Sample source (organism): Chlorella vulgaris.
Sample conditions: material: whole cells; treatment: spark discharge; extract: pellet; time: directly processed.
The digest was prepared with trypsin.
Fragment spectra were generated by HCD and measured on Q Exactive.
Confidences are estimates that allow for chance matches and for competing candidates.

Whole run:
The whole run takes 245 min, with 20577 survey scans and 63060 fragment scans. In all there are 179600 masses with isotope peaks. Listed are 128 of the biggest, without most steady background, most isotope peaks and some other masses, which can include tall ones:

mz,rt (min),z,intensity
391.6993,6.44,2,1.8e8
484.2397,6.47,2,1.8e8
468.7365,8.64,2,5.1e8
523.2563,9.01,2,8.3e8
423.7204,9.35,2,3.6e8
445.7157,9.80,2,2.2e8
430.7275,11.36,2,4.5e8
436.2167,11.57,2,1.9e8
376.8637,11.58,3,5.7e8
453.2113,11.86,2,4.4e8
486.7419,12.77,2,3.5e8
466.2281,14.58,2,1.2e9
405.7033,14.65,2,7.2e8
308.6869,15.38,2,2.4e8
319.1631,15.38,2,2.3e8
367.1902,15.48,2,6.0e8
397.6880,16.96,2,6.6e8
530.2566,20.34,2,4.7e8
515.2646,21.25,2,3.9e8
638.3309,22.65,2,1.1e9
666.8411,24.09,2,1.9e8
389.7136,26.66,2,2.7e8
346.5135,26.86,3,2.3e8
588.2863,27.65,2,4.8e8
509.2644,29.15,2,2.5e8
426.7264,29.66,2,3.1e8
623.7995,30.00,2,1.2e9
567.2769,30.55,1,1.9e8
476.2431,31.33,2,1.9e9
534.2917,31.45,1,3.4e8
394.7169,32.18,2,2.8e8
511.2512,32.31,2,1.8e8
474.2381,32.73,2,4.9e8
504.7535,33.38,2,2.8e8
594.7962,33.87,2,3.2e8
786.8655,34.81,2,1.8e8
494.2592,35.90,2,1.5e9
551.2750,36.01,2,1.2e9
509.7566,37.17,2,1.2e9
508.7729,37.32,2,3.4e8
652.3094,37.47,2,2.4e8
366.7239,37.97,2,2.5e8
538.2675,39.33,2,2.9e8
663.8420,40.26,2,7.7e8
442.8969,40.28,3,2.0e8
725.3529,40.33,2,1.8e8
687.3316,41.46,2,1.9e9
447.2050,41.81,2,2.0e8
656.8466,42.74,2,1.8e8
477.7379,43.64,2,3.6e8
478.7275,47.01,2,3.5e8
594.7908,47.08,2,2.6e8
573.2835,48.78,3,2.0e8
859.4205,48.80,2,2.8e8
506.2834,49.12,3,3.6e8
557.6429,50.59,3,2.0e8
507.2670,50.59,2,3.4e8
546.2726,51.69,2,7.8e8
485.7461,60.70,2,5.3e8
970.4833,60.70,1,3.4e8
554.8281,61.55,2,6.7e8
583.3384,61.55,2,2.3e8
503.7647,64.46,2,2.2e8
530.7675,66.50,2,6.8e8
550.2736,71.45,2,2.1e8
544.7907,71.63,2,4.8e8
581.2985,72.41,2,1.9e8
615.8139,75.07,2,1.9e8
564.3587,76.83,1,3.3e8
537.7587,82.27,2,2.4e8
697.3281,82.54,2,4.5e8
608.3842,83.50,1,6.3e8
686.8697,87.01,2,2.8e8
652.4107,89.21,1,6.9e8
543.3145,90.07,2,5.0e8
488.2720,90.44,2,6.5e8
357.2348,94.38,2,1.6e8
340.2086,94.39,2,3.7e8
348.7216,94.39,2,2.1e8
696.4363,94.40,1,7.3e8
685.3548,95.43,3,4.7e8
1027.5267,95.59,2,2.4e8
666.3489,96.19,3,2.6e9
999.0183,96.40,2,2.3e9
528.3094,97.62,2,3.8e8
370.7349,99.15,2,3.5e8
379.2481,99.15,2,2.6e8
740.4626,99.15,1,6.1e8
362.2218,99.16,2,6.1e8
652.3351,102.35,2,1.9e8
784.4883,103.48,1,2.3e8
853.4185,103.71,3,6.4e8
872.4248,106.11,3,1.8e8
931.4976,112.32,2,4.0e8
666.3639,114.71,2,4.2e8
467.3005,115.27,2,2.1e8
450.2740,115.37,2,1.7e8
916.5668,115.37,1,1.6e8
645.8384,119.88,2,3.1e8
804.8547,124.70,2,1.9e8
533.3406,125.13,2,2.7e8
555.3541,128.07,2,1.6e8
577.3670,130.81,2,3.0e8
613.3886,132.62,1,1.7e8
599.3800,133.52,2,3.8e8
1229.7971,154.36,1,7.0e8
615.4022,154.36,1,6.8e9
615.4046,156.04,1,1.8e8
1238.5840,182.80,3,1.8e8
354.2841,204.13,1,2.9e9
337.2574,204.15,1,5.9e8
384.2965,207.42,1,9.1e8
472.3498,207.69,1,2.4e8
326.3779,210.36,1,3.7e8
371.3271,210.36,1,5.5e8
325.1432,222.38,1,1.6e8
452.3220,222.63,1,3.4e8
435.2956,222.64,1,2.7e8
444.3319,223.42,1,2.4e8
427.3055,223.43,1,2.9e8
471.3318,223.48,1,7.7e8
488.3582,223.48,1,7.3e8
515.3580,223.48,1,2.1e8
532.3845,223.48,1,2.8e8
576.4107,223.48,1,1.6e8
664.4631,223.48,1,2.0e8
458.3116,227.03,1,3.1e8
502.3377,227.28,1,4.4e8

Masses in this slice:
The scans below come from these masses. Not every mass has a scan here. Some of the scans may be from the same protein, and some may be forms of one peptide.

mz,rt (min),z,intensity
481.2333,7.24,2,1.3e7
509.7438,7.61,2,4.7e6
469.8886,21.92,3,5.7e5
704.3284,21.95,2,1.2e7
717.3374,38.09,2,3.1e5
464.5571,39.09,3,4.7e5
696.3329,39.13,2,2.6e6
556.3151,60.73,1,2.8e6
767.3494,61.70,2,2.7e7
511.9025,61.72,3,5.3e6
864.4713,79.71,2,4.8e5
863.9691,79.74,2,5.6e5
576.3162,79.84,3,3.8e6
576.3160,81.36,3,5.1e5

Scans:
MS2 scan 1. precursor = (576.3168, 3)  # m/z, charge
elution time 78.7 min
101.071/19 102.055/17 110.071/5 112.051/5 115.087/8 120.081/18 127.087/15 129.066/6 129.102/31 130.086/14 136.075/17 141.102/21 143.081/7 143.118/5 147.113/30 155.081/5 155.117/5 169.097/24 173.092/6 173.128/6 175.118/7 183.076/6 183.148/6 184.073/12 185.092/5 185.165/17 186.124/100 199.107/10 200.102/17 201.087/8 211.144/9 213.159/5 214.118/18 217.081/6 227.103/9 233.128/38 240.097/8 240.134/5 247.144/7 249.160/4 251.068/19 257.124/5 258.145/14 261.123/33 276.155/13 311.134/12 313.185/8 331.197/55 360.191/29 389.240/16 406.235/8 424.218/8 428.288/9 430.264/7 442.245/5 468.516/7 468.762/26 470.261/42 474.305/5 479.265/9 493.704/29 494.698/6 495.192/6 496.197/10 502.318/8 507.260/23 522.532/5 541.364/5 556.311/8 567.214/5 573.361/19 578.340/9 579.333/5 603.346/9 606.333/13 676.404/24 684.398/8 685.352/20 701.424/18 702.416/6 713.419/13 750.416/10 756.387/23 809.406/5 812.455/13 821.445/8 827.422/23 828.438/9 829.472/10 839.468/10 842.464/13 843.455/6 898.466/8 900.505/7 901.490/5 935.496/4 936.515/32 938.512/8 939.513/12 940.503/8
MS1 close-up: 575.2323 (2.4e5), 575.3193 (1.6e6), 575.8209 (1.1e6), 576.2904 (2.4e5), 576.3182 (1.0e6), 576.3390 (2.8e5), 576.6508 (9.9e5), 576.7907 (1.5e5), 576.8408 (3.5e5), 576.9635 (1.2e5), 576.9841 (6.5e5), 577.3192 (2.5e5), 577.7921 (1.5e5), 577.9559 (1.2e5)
ID: KVEQAEAAAQQALIEK
Certainty: secure
Protein: Uncharacterized protein (D9Q98_004762, A0A9D4YXR7)
Identified fragments:
101.071,Q immonium
102.055,E immonium
129.102,y1-H2O
130.086,y1-NH3
147.113,y1
211.144,b2-NH3
258.145,y2-H2O
276.155,y2
313.185,int(QAL)
389.240,y3
406.235,y7-H2O^2+
442.245,y8-NH3^2+
502.318,y4
556.311,b5
573.361,y5
684.398,y6-NH3
685.352,b6
701.424,y6
756.387,b7
809.406,b8-H2O
812.455,y7-NH3
827.422,b8
829.472,y7
898.466,b9
900.505,y8
Further peaks fit a co-eluting peptide: NVPYVFVPSK [z=2] - b2 214.118, y3 331.197, y4 430.264, y6 676.404, y7 839.468, y8 936.515

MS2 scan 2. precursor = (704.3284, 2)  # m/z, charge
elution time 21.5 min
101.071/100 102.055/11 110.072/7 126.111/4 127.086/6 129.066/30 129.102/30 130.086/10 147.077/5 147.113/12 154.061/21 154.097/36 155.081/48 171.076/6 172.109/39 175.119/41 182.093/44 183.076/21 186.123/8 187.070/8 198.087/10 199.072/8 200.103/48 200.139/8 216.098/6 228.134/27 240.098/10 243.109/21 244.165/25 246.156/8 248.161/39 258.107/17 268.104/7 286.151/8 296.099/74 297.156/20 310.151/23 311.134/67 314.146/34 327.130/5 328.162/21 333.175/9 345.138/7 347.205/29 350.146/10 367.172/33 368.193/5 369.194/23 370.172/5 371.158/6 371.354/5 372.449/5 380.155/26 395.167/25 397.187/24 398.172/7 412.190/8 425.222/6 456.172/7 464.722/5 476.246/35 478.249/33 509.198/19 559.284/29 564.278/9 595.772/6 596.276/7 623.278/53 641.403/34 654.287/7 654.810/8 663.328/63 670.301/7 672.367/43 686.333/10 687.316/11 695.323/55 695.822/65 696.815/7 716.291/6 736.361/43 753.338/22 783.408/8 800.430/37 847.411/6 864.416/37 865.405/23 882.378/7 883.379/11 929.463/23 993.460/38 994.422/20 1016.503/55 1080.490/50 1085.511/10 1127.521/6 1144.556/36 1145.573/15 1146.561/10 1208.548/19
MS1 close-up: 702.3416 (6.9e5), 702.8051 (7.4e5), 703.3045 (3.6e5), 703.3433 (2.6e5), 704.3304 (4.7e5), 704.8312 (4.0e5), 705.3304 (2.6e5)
ID: QAQSEQLM(ox)ETAR
Certainty: secure
Protein: Uncharacterized protein (D9Q98_004762, A0A9D4YXR7)
Identified fragments:
101.071,a1
102.055,E immonium
172.109,a2
175.119,y1
182.093,b2-H2O
183.076,b2-NH3
198.087,int(QS-H2O)
200.103,b2
216.098,int(QS)
240.098,int(EQ-H2O)
246.156,y2
258.107,int(EQ)
310.151,b3-H2O
311.134,b3-NH3
327.130,int(QSE-H2O)
328.162,b3
345.138,int(QSE)
347.205,y3
397.187,b4-H2O
398.172,b4-NH3
476.246,y4
559.284,y5-CH4SO
595.772,y10-H2O^2+
596.276,y10-NH3^2+
623.278,y5
654.287,b6-H2O
672.367,y6-CH4SO
695.323,prec-H2O^2+
695.822,prec-NH3^2+
736.361,y6
847.411,y7-NH3
864.416,y7
929.463,y8-CH4SO
993.460,y8
1016.503,y9-CH4SO
1080.490,y9
1144.556,y10-CH4SO
1208.548,y10

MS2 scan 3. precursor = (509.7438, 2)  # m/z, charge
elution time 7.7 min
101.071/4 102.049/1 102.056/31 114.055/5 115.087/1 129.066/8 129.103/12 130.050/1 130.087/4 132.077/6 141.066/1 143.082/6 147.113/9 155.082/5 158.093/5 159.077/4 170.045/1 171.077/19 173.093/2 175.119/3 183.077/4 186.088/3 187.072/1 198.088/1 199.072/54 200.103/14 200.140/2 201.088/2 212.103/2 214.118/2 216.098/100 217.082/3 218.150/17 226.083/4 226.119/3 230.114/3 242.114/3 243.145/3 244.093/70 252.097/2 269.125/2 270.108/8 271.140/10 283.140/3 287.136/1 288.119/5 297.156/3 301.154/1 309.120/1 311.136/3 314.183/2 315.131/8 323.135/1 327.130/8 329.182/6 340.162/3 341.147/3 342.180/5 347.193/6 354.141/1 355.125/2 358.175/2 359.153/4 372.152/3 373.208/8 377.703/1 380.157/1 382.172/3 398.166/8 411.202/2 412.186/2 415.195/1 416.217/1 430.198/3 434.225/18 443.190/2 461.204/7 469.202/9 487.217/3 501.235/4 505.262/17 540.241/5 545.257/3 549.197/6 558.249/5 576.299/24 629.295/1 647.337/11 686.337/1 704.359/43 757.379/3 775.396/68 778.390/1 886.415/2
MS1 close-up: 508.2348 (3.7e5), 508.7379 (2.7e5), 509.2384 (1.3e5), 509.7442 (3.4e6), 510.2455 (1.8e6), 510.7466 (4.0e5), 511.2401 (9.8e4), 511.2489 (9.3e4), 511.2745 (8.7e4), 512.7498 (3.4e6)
ID: (cam)-GEAGAAASEAK
Certainty: uncertain
Other possibilities: GE(cam)AGAAASEAK [outside chance]
Same sequence; the site is what is uncertain.
Protein: Uncharacterized protein (D9Q98_004762, A0A9D4YXR7), if the peptide is right
Identified fragments, taking the likeliest candidate:
101.071,int(AG-CO)
102.056,E immonium
115.087,int(AA-CO)
129.066,int(AG)
129.103,y1-H2O
130.087,y1-NH3
141.066,int(AS-H2O)
143.082,int(AA)
147.113,y1
159.077,int(AS)
173.093,int(EA-CO)
183.077,int(EA-H2O)
199.072,int(SE-H2O)
200.103,int(AGA)
200.140,y2-H2O
201.088,int(EA)
212.103,int(AAS-H2O)
214.118,int(AAA)
216.098,a2
217.082,int(SE)
218.150,y2
226.083,b2-H2O
230.114,int(AAS)
244.093,b2
270.108,int(ASE-H2O)
271.140,int(AGAA)
287.136,a3
288.119,int(ASE)
301.154,int(AAAS)
315.131,b3
329.182,y3-H2O
347.193,y3
354.141,b4-H2O
372.152,b4
415.195,a5
416.217,y4-H2O
434.225,y4
443.190,b5
501.235,prec-NH3^2+
505.262,y5
576.299,y6
647.337,y7
704.359,y8
757.379,y9-H2O
775.396,y9

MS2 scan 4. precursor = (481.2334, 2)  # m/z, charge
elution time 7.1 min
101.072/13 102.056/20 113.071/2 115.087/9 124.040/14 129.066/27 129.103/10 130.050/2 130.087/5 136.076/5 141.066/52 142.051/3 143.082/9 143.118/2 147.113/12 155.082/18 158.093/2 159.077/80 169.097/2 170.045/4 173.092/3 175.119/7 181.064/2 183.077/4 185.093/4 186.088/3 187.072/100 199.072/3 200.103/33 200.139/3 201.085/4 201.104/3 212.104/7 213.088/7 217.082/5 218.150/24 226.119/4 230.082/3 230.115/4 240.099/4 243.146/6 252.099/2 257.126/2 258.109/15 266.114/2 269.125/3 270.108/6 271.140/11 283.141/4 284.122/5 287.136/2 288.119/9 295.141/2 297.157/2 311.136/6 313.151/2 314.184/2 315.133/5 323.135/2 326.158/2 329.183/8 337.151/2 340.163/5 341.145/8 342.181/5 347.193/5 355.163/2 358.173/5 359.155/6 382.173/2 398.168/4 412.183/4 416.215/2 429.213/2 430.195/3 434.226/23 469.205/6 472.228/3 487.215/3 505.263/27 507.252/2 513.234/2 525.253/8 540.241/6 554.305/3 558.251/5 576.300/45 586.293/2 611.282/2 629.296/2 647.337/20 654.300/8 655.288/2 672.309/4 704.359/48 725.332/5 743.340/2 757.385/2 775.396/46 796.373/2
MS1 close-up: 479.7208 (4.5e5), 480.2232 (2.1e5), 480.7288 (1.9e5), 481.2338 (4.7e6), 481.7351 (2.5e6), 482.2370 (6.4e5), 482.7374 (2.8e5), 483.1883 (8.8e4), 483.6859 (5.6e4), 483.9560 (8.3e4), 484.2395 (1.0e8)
ID: GEAGAAASEAK
Certainty: secure
Protein: Uncharacterized protein (D9Q98_004762, A0A9D4YXR7)
Identified fragments:
101.072,int(AG-CO)
102.056,E immonium
115.087,int(AA-CO)
129.066,int(AG)
129.103,y1-H2O
130.087,y1-NH3
143.082,int(AA)
147.113,y1
159.077,a2
187.072,b2
199.072,int(SE-H2O)
200.103,int(AGA)
200.139,y2-H2O
217.082,int(SE)
218.150,y2
230.115,a3
240.099,b3-H2O
258.109,b3
270.108,int(ASE-H2O)
271.140,int(AGAA)
287.136,a4
288.119,int(ASE)
315.133,b4
329.183,y3-H2O
347.193,y3
359.155,int(AASE)
416.215,y4-H2O
434.226,y4
472.228,prec-H2O^2+
505.263,y5
576.300,y6
647.337,y7
704.359,y8
757.385,y9-H2O
775.396,y9

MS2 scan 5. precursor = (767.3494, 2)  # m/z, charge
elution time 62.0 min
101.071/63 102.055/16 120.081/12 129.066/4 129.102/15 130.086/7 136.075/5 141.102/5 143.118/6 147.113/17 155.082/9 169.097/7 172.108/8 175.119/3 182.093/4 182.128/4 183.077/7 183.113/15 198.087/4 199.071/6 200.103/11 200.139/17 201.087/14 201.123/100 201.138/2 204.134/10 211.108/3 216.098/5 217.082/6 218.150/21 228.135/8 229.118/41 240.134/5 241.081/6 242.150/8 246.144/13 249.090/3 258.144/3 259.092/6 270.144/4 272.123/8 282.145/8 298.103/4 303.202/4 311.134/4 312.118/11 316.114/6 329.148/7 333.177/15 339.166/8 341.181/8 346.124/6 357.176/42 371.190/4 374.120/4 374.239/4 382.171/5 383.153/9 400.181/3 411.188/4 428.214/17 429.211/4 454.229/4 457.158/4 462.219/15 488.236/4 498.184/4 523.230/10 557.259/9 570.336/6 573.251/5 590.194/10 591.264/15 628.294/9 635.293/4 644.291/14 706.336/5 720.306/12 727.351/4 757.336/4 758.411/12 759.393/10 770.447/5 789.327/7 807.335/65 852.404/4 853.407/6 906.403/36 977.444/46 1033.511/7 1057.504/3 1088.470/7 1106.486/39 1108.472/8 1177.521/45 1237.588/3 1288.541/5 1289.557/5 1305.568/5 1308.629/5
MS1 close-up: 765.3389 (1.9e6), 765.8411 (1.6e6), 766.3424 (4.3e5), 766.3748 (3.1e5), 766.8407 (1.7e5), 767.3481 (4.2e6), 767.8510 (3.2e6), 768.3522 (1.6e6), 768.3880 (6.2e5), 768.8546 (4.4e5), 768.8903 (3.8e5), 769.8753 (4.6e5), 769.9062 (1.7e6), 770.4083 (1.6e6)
ID: DLQAEAVSEEEDAK
Certainty: secure
Protein: Uncharacterized protein (D9Q98_004762, A0A9D4YXR7)
Identified fragments:
101.071,Q immonium
102.055,E immonium
129.102,y1-H2O
130.086,y1-NH3
147.113,y1
172.108,int(QA-CO)
183.077,int(AE-H2O)
199.071,int(SE-H2O)
200.103,int(QA)
200.139,y2-H2O
201.087,int(AE)
201.123,a2
211.108,b2-H2O
217.082,int(SE)
218.150,y2
229.118,b2
240.134,int(AVS-H2O)
241.081,int(EE-H2O)
242.150,int(LQ)
258.144,int(AVS)
259.092,int(EE)
272.123,int(AEA)
298.103,int(EDA-H2O)
311.134,int(QAE-H2O)
316.114,int(EDA)
329.148,int(QAE)
333.177,y3
339.166,b3-H2O
346.124,int(SEE)
357.176,b3
371.190,int(AEAV)
374.120,int(EED)
400.181,int(QAEA)
411.188,b4-NH3
428.214,b4
462.219,y4
557.259,b5
573.251,y5-H2O
591.264,y5
628.294,b6
644.291,y12-H2O^2+
720.306,y6
789.327,y7-H2O
807.335,y7
906.403,y8
977.444,y9
1088.470,y10-H2O
1106.486,y10
1177.521,y11

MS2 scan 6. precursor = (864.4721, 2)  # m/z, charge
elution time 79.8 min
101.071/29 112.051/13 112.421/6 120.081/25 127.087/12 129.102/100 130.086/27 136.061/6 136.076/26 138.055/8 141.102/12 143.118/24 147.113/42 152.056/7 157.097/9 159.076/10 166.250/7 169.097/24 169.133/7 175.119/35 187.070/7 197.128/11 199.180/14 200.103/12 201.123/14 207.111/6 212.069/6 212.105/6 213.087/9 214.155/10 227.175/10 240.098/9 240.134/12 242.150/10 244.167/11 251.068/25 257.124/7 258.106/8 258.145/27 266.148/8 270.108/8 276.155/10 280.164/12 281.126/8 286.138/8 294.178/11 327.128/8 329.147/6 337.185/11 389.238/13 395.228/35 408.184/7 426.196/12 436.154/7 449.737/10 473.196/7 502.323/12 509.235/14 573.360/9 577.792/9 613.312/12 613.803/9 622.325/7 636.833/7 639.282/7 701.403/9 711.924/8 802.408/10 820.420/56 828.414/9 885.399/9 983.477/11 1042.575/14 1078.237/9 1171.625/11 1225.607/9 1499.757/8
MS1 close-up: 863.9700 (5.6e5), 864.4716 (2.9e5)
ID: KVEQAEAAAQQALIEK picked at isotope +1
Certainty: secure
Protein: Uncharacterized protein (D9Q98_004762, A0A9D4YXR7)
Identified fragments:
101.071,Q immonium
129.102,y1-H2O
130.086,y1-NH3
147.113,y1
258.145,y2-H2O
276.155,y2
389.238,y3
449.737,b9^2+
502.323,y4
573.360,y5
577.792,b11^2+
613.312,b12^2+
1042.575,y10
1171.625,y11
1225.607,b12
1499.757,y14

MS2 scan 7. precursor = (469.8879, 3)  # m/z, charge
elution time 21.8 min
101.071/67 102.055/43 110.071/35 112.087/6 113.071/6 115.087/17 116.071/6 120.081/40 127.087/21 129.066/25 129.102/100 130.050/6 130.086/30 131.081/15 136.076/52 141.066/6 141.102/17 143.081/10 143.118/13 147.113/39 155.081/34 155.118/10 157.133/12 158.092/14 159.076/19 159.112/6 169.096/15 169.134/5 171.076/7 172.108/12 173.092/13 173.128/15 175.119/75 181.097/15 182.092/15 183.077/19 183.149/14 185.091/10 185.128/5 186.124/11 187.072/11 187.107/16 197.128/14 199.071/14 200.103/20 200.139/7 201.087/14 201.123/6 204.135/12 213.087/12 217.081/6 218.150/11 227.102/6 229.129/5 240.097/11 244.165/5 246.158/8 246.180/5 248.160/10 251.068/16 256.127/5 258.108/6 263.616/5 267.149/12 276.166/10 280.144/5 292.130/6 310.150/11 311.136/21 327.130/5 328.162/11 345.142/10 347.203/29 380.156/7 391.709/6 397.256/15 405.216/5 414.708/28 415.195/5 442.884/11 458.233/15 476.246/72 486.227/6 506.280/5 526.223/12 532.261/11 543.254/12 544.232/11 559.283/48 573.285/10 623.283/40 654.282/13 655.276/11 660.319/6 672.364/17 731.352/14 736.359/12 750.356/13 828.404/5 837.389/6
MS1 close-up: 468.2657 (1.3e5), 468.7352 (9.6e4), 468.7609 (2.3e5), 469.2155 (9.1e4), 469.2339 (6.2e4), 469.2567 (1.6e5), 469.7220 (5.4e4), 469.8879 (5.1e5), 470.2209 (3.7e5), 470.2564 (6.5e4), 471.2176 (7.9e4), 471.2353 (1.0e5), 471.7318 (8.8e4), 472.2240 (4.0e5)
Same neutral mass as scan 2, in a different charge state and at about the same time. Shared peaks include that scan's b2, b3, y1, y2, y3, y4, y5 and y6.
ID: QAQSEQLM(ox)ETAR
Certainty: secure
Protein: Uncharacterized protein (D9Q98_004762, A0A9D4YXR7)
Identified fragments:
101.071,a1
102.055,E immonium
112.087,R-NH3 immonium
158.092,y1-NH3
172.108,a2
175.119,y1
182.092,b2-H2O
183.077,b2-NH3
200.103,b2
229.129,y2-NH3
246.158,y2
310.150,b3-H2O
311.136,b3-NH3
327.130,int(QSE-H2O)
328.162,b3
345.142,int(QSE)
347.203,y3
415.195,b4
458.233,y4-H2O
476.246,y4
526.223,b5-H2O
544.232,b5
559.283,y5-CH4SO
623.283,y5
654.282,b6-H2O
655.276,b6-NH3
672.364,y6-CH4SO
736.359,y6

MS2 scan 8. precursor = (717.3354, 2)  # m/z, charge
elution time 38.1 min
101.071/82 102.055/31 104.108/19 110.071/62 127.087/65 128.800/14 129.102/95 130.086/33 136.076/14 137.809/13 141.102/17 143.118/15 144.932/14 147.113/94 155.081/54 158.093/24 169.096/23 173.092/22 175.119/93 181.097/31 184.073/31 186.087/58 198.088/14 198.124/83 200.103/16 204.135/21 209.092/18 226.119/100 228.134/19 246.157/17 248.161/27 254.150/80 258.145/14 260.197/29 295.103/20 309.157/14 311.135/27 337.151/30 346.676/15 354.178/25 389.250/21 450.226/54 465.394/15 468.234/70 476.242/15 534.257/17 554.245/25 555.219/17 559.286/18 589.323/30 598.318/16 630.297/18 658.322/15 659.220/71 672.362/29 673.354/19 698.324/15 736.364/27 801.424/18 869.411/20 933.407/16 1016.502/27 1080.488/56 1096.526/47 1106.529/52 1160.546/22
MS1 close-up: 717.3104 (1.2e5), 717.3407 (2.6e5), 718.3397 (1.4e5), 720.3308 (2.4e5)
Against scan 2, this peptide measures about 26.01 Da heavier. Recurring here: scan 2's y1, y2, y4, y6 and y9. Shifted by that mass: scan 2's b2 to 226.119, b3 to 354.178.
ID: (+26)-QAQSEQLM(ox)ETAR
Certainty: probable
Protein: Uncharacterized protein (D9Q98_004762, A0A9D4YXR7)
Identified fragments:
101.071,Q immonium
102.055,E immonium
127.087,a1
155.081,b1
158.093,y1-NH3
175.119,y1
198.124,a2
209.092,b2-NH3
226.119,b2
246.157,y2
337.151,b3-NH3
354.178,b3
476.242,y4
559.286,y5-CH4SO
698.324,b6
736.364,y6
1016.502,y9-CH4SO
1080.488,y9

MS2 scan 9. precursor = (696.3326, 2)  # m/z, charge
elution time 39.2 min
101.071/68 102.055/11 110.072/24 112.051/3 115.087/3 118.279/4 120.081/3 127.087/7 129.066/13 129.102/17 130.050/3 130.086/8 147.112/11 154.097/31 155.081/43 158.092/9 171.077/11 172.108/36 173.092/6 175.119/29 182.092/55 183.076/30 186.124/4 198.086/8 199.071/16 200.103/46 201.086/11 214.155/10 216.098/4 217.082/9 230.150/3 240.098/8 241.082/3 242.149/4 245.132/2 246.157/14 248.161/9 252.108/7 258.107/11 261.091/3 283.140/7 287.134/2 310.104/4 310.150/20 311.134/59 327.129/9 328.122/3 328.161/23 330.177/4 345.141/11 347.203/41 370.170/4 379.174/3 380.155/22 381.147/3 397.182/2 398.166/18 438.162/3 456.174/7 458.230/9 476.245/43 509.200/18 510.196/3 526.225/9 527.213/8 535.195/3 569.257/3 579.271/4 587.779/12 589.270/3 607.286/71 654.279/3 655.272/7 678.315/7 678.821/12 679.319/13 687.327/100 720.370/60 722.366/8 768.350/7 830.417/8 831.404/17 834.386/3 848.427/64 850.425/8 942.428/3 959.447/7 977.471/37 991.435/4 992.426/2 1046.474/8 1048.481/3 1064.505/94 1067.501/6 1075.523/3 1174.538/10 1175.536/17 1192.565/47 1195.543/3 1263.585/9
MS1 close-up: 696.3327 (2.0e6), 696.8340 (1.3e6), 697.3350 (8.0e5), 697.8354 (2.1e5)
Relative to scan 7, the neutral mass is about 15.99 Da lighter. Recurring here: scan 7's b2, b3, y1, y2, y3 and y4. Moved by the same mass: scan 7's y5 to 607.286, y6 to 720.370.
ID: QAQSEQLMETAR
Certainty: secure
Protein: Uncharacterized protein (D9Q98_004762, A0A9D4YXR7)
Identified fragments:
101.071,a1
102.055,E immonium
155.081,int(TA-H2O)
158.092,y1-NH3
172.108,a2
173.092,int(TA)
175.119,y1
182.092,b2-H2O
183.076,b2-NH3
198.086,int(QS-H2O)
199.071,int(SE-H2O)
200.103,b2
214.155,int(QL-CO)
216.098,int(QS)
217.082,int(SE)
240.098,int(EQ-H2O)
242.149,int(QL)
245.132,int(LM)
246.157,y2
258.107,int(EQ)
261.091,int(ME)
287.134,int(AQS)
310.150,b3-H2O
311.134,b3-NH3
327.129,int(QSE-H2O)
328.161,b3
330.177,y3-NH3
345.141,int(QSE)
347.203,y3
397.182,b4-H2O
398.166,b4-NH3
458.230,y4-H2O
476.245,y4
526.225,b5-H2O
527.213,b5-NH3
587.779,y10-H2O^2+
589.270,y5-H2O
607.286,y5
654.279,b6-H2O
655.272,b6-NH3
687.327,prec-H2O^2+
720.370,y6
768.350,b7-NH3
830.417,y7-H2O
831.404,y7-NH3
848.427,y7
977.471,y8
1064.505,y9
1175.536,y10-NH3
1192.565,y10

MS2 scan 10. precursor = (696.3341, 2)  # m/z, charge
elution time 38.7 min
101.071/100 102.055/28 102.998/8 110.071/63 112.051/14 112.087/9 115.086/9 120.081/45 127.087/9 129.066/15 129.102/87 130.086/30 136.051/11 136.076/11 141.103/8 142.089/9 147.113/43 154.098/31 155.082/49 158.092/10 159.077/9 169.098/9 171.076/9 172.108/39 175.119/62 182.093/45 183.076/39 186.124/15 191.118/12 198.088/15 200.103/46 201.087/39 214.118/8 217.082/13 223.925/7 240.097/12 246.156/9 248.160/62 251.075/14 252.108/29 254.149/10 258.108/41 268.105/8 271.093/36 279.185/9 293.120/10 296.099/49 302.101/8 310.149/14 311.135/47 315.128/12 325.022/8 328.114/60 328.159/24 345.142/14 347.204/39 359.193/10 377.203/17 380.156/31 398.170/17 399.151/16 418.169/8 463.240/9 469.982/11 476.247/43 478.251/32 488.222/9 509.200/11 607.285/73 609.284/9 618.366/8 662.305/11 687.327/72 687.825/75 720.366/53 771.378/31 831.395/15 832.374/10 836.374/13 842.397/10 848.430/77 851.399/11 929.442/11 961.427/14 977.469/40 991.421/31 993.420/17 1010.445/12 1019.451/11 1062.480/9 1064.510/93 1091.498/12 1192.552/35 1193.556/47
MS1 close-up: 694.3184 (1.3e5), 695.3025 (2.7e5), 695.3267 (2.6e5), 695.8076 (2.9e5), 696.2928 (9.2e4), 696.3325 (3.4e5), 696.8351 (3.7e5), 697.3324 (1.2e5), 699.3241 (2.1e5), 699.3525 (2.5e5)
Same precursor as scan 9. The peaks in common include that scan's y3, y4, y5, y6, y7, y8, y9 and y10.
ID: QAQSEQLMETAR
Certainty: secure
Protein: Uncharacterized protein (D9Q98_004762, A0A9D4YXR7)
Identified fragments:
101.071,a1
102.055,E immonium
112.087,R-NH3 immonium
158.092,y1-NH3
172.108,a2
175.119,y1
182.093,b2-H2O
183.076,b2-NH3
200.103,b2
217.082,int(SE)
240.097,int(EQ-H2O)
246.156,y2
258.108,int(EQ)
310.149,b3-H2O
311.135,b3-NH3
328.159,b3
345.142,int(QSE)
347.204,y3
398.170,b4-NH3
476.247,y4
607.285,y5
687.327,prec-H2O^2+
687.825,prec-NH3^2+
720.366,y6
831.395,y7-NH3
848.430,y7
977.469,y8
1064.510,y9
1192.552,y10
1193.556,y10 M+1

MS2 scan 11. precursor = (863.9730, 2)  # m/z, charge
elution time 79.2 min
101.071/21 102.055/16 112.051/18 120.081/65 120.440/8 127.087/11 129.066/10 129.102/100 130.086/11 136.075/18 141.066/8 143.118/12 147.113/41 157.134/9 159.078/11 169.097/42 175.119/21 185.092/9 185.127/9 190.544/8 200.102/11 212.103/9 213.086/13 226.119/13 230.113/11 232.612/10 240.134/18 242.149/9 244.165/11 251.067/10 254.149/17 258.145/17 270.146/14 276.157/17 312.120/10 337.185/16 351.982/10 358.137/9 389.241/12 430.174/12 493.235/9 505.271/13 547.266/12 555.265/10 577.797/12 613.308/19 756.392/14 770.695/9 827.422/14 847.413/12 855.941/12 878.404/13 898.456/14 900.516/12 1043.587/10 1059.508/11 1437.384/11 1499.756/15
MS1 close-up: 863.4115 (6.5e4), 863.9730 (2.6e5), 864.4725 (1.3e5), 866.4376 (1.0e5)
Same neutral mass as scan 1, at another charge. The peaks in common include that scan's b7, b8, b9, y1, y2, y3 and y8.
ID: KVEQAEAAAQQALIEK
Certainty: secure
Protein: Uncharacterized protein (D9Q98_004762, A0A9D4YXR7)
Identified fragments:
101.071,Q immonium
102.055,E immonium
129.102,y1-H2O
130.086,y1-NH3
147.113,y1
258.145,y2-H2O
276.157,y2
389.241,y3
577.797,b11^2+
613.308,b12^2+
756.392,b7
827.422,b8
898.456,b9
900.516,y8
1499.756,y14

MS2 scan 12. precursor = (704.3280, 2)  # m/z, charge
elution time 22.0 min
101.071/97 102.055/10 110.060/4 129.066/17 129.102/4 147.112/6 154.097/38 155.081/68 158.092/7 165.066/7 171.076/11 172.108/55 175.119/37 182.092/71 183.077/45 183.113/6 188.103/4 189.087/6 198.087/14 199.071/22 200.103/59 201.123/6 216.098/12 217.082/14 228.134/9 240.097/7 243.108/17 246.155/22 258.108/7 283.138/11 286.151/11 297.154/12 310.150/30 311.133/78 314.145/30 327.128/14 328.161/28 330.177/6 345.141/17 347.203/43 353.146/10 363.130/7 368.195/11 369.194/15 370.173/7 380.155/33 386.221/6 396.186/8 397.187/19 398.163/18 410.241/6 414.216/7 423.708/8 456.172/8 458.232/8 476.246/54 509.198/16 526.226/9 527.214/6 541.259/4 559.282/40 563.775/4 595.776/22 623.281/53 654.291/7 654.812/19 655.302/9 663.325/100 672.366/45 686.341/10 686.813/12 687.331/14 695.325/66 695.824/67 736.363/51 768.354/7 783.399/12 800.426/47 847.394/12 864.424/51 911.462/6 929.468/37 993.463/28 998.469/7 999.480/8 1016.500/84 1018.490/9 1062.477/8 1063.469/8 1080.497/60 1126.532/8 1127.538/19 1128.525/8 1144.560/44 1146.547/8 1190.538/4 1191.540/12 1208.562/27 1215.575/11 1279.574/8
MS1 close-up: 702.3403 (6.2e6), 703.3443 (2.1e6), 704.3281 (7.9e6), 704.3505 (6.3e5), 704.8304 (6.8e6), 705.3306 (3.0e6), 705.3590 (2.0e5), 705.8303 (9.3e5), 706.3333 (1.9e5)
The same neutral mass as scan 7, in a different charge state and at about the same time. Recurring here: that scan's b2, b3, y1, y2, y3, y4, y5 and y6.
ID: QAQSEQLM(ox)ETAR
Certainty: secure
Protein: Uncharacterized protein (D9Q98_004762, A0A9D4YXR7)
Identified fragments:
101.071,a1
102.055,E immonium
158.092,y1-NH3
172.108,a2
175.119,y1
182.092,b2-H2O
183.077,b2-NH3
188.103,int(QS-CO)
189.087,int(SE-CO)
198.087,int(QS-H2O)
199.071,int(SE-H2O)
200.103,b2
216.098,int(QS)
217.082,int(SE)
240.097,int(EQ-H2O)
246.155,y2
258.108,int(EQ)
310.150,b3-H2O
311.133,b3-NH3
327.128,int(QSE-H2O)
328.161,b3
330.177,y3-NH3
345.141,int(QSE)
347.203,y3
397.187,b4-H2O
398.163,b4-NH3
423.708,y7-H2O^2+
458.232,y4-H2O
476.246,y4
526.226,b5-H2O
527.214,b5-NH3
559.282,y5-CH4SO
595.776,y10-H2O^2+
623.281,y5
672.366,y6-CH4SO
695.325,prec-H2O^2+
695.824,prec-H2O^2+ M+1
736.363,y6
768.354,b7-NH3
800.426,y7-CH4SO
847.394,y7-NH3
864.424,y7
929.468,y8-CH4SO
993.463,y8
1016.500,y9-CH4SO
1062.477,y9-H2O
1063.469,y9-NH3
1080.497,y9
1144.560,y10-CH4SO
1190.538,y10-H2O
1208.562,y10

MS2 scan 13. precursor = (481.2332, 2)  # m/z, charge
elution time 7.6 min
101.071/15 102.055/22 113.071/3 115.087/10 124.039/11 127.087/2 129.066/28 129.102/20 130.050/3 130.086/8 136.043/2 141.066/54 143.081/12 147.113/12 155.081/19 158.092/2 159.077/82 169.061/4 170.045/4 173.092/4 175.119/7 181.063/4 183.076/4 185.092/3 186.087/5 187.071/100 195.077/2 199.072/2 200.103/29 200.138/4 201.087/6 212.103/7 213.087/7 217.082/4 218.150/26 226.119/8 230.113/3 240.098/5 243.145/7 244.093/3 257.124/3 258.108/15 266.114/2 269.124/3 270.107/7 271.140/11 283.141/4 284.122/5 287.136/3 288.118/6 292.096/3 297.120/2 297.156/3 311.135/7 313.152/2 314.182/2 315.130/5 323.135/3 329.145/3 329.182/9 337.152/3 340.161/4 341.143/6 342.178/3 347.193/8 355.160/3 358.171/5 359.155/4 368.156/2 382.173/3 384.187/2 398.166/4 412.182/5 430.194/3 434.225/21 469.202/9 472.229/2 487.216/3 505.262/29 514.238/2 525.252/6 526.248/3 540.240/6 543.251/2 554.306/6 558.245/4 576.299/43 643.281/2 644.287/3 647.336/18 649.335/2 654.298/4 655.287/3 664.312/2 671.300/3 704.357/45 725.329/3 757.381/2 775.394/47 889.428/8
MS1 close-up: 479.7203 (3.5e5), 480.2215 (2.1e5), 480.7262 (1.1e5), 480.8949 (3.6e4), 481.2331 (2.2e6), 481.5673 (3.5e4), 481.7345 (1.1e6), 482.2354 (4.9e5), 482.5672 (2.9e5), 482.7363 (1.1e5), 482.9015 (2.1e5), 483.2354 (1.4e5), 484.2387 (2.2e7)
Same precursor as scan 4. The peaks in common include scan 4's y2, y3, y4, y5, y6, y7, y8 and y9.
ID: GEAGAAASEAK
Certainty: secure
Protein: Uncharacterized protein (D9Q98_004762, A0A9D4YXR7)
Identified fragments:
101.071,int(AG-CO)
102.055,E immonium
115.087,int(AA-CO)
129.066,int(AG)
129.102,y1-H2O
130.086,y1-NH3
143.081,int(AA)
147.113,y1
159.077,a2
169.061,b2-H2O
173.092,int(EA-CO)
183.076,int(EA-H2O)
187.071,b2
199.072,int(SE-H2O)
200.103,int(AGA)
200.138,y2-H2O
201.087,int(EA)
217.082,int(SE)
218.150,y2
230.113,a3
240.098,b3-H2O
258.108,b3
270.107,int(ASE-H2O)
271.140,int(AGAA)
287.136,a4
288.118,int(ASE)
297.120,b4-H2O
315.130,b4
329.145,int(EAGA)
329.182,y3-H2O
347.193,y3
359.155,int(AASE)
368.156,b5-H2O
434.225,y4
472.229,prec-H2O^2+
505.262,y5
576.299,y6
647.336,y7
704.357,y8
757.381,y9-H2O
775.394,y9

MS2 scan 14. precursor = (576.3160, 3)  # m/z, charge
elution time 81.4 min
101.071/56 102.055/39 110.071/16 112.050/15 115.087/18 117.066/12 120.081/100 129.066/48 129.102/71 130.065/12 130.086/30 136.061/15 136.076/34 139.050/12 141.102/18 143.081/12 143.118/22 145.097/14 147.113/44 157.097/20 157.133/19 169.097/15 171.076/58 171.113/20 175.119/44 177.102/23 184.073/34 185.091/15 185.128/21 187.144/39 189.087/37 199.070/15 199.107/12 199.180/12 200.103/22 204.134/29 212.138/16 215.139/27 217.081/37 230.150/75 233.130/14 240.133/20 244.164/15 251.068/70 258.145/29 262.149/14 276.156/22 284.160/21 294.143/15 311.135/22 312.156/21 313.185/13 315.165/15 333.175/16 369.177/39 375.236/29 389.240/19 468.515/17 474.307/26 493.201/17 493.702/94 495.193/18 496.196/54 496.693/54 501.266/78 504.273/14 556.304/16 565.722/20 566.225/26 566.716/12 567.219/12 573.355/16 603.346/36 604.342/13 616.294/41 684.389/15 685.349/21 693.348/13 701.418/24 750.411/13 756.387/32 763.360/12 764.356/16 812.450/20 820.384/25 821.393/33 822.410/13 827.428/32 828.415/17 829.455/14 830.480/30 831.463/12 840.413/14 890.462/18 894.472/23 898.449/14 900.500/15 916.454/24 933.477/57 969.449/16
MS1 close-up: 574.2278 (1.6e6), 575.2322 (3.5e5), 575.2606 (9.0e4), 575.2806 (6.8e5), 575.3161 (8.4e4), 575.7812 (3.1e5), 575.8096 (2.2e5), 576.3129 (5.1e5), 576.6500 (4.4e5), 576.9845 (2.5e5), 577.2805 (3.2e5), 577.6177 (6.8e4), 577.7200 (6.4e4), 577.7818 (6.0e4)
The same precursor as scan 1, but 3 min later. Shared peaks include that scan's b8, b9, y1, y2, y3, y5, y6 and y8.
ID: KVEQAEAAAQQALIEK
Certainty: probable
Protein: Uncharacterized protein (D9Q98_004762, A0A9D4YXR7)
Identified fragments:
101.071,Q immonium
102.055,E immonium
129.102,y1-H2O
130.086,y1-NH3
147.113,y1
258.145,y2-H2O
276.156,y2
389.240,y3
556.304,b5
573.355,y5
684.389,y6-NH3
685.349,b6
701.418,y6
756.387,b7
812.450,y7-NH3
827.428,b8
898.449,b9
900.500,y8

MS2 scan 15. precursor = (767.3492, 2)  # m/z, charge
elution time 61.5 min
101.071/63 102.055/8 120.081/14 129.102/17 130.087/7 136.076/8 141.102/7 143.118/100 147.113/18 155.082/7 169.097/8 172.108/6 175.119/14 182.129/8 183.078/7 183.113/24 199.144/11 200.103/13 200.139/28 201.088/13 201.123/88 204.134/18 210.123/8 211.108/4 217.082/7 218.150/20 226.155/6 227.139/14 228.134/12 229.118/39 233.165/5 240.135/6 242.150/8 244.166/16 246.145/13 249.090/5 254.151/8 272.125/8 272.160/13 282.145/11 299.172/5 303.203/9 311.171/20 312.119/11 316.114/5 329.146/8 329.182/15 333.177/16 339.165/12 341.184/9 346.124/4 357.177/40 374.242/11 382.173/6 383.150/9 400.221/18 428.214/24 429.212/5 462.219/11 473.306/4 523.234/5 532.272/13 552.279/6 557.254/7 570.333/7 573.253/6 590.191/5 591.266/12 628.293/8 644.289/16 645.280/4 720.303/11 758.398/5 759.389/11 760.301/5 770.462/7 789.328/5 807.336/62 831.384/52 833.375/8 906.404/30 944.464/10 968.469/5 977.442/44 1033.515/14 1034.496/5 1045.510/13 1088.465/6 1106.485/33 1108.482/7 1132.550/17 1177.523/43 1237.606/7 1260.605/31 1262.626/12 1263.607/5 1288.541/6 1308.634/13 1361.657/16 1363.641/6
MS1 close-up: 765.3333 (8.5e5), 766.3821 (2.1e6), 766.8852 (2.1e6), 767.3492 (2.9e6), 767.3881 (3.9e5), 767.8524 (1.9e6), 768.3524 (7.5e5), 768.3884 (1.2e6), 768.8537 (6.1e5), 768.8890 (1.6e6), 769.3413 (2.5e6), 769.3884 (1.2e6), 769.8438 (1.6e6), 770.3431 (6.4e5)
The same precursor as scan 5. The peaks in common include scan 5's y4, y5, y6, y7, y8, y9, y10 and y11.
ID: DLQAEAVSEEEDAK
Certainty: secure
Protein: Uncharacterized protein (D9Q98_004762, A0A9D4YXR7)
Identified fragments:
101.071,Q immonium
102.055,E immonium
129.102,y1-H2O
130.087,y1-NH3
147.113,y1
200.139,y2-H2O
201.123,a2
211.108,b2-H2O
218.150,y2
229.118,b2
272.125,int(AEA)
316.114,int(EDA)
329.146,int(QAE)
329.182,a3
333.177,y3
339.165,b3-H2O
346.124,int(SEE)
357.177,b3
400.221,a4
428.214,b4
462.219,y4
557.254,b5
573.253,y5-H2O
591.266,y5
628.293,b6
644.289,y12-H2O^2+
720.303,y6
789.328,y7-H2O
807.336,y7
906.404,y8
977.442,y9
1088.465,y10-H2O
1106.485,y10
1177.523,y11

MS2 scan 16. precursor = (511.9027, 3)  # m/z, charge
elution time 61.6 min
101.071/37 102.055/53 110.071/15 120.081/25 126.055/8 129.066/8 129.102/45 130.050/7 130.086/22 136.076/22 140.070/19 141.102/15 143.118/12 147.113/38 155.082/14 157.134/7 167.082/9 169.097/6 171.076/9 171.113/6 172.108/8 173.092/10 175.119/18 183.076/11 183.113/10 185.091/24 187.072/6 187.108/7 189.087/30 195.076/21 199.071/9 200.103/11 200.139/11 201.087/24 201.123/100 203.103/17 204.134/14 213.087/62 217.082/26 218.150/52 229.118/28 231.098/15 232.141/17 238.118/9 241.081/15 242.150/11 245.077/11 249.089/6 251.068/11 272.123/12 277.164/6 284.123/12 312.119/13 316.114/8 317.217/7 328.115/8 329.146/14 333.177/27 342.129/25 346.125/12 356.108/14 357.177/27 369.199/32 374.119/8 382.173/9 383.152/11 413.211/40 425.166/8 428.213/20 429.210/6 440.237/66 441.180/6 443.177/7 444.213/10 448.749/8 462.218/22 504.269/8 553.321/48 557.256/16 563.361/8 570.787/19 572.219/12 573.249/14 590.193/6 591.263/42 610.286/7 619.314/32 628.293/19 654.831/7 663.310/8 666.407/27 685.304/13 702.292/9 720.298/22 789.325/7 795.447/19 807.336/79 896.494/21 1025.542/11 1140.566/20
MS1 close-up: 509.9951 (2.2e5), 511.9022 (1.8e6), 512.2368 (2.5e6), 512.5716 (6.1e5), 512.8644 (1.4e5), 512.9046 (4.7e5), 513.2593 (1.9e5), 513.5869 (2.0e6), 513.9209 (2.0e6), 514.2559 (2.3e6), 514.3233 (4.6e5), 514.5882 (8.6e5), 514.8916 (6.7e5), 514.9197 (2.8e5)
The same neutral mass as scan 5, in a different charge state and at about the same time. The peaks in common include scan 5's b6, y1, y2, y3, y4, y5, y6 and y7.
ID: DLQAEAVSEEEDAK
Certainty: secure
Protein: Uncharacterized protein (D9Q98_004762, A0A9D4YXR7)
Identified fragments:
101.071,Q immonium
102.055,E immonium
129.102,y1-H2O
130.086,y1-NH3
147.113,y1
200.139,y2-H2O
201.123,a2
218.150,y2
229.118,b2
272.123,int(AEA)
316.114,int(EDA)
328.115,int(SEE-H2O)
329.146,int(QAE)
333.177,y3
346.125,int(SEE)
356.108,int(EED-H2O)
357.177,b3
374.119,int(EED)
428.213,b4
444.213,y4-H2O
462.218,y4
557.256,b5
573.249,y5-H2O
591.263,y5
610.286,b6-H2O
628.293,b6
702.292,y6-H2O
720.298,y6
789.325,y7-H2O
807.336,y7

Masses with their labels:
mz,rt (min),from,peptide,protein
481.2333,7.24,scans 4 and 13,GEAGAAASEAK,Uncharacterized protein (A0A9D4YXR7)
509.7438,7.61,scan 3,(cam)-GEAGAAASEAK (only a guess),"Uncharacterized protein (A0A9D4YXR7), if the peptide is right"
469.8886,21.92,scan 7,QAQSEQLM(ox)ETAR,Uncharacterized protein (A0A9D4YXR7)
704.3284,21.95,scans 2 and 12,QAQSEQLM(ox)ETAR,Uncharacterized protein (A0A9D4YXR7)
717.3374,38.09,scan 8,(+26)-QAQSEQLM(ox)ETAR,Uncharacterized protein (A0A9D4YXR7)
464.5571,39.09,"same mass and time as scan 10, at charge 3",QAQSEQLMETAR,Uncharacterized protein (A0A9D4YXR7)
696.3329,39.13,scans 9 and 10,QAQSEQLMETAR,Uncharacterized protein (A0A9D4YXR7)
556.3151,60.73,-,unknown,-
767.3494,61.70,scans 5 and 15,DLQAEAVSEEEDAK,Uncharacterized protein (A0A9D4YXR7)
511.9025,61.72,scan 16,DLQAEAVSEEEDAK,Uncharacterized protein (A0A9D4YXR7)
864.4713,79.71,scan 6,KVEQAEAAAQQALIEK picked at isotope +1,Uncharacterized protein (A0A9D4YXR7)
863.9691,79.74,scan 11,KVEQAEAAAQQALIEK,Uncharacterized protein (A0A9D4YXR7)
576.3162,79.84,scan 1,KVEQAEAAAQQALIEK,Uncharacterized protein (A0A9D4YXR7)
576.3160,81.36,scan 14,KVEQAEAAAQQALIEK,Uncharacterized protein (A0A9D4YXR7)

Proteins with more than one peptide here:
- Scans 1, 2, 4, 5, 6, 7, 8, 9, 10, 11, 12, 13, 14, 15 and 16: 4 peptides of Uncharacterized protein (D9Q98_004762, A0A9D4YXR7). These scans cover residues 238-251, 254-265, 294-304 and 319-334 of its 587 residues. Scan 3 may belong here too.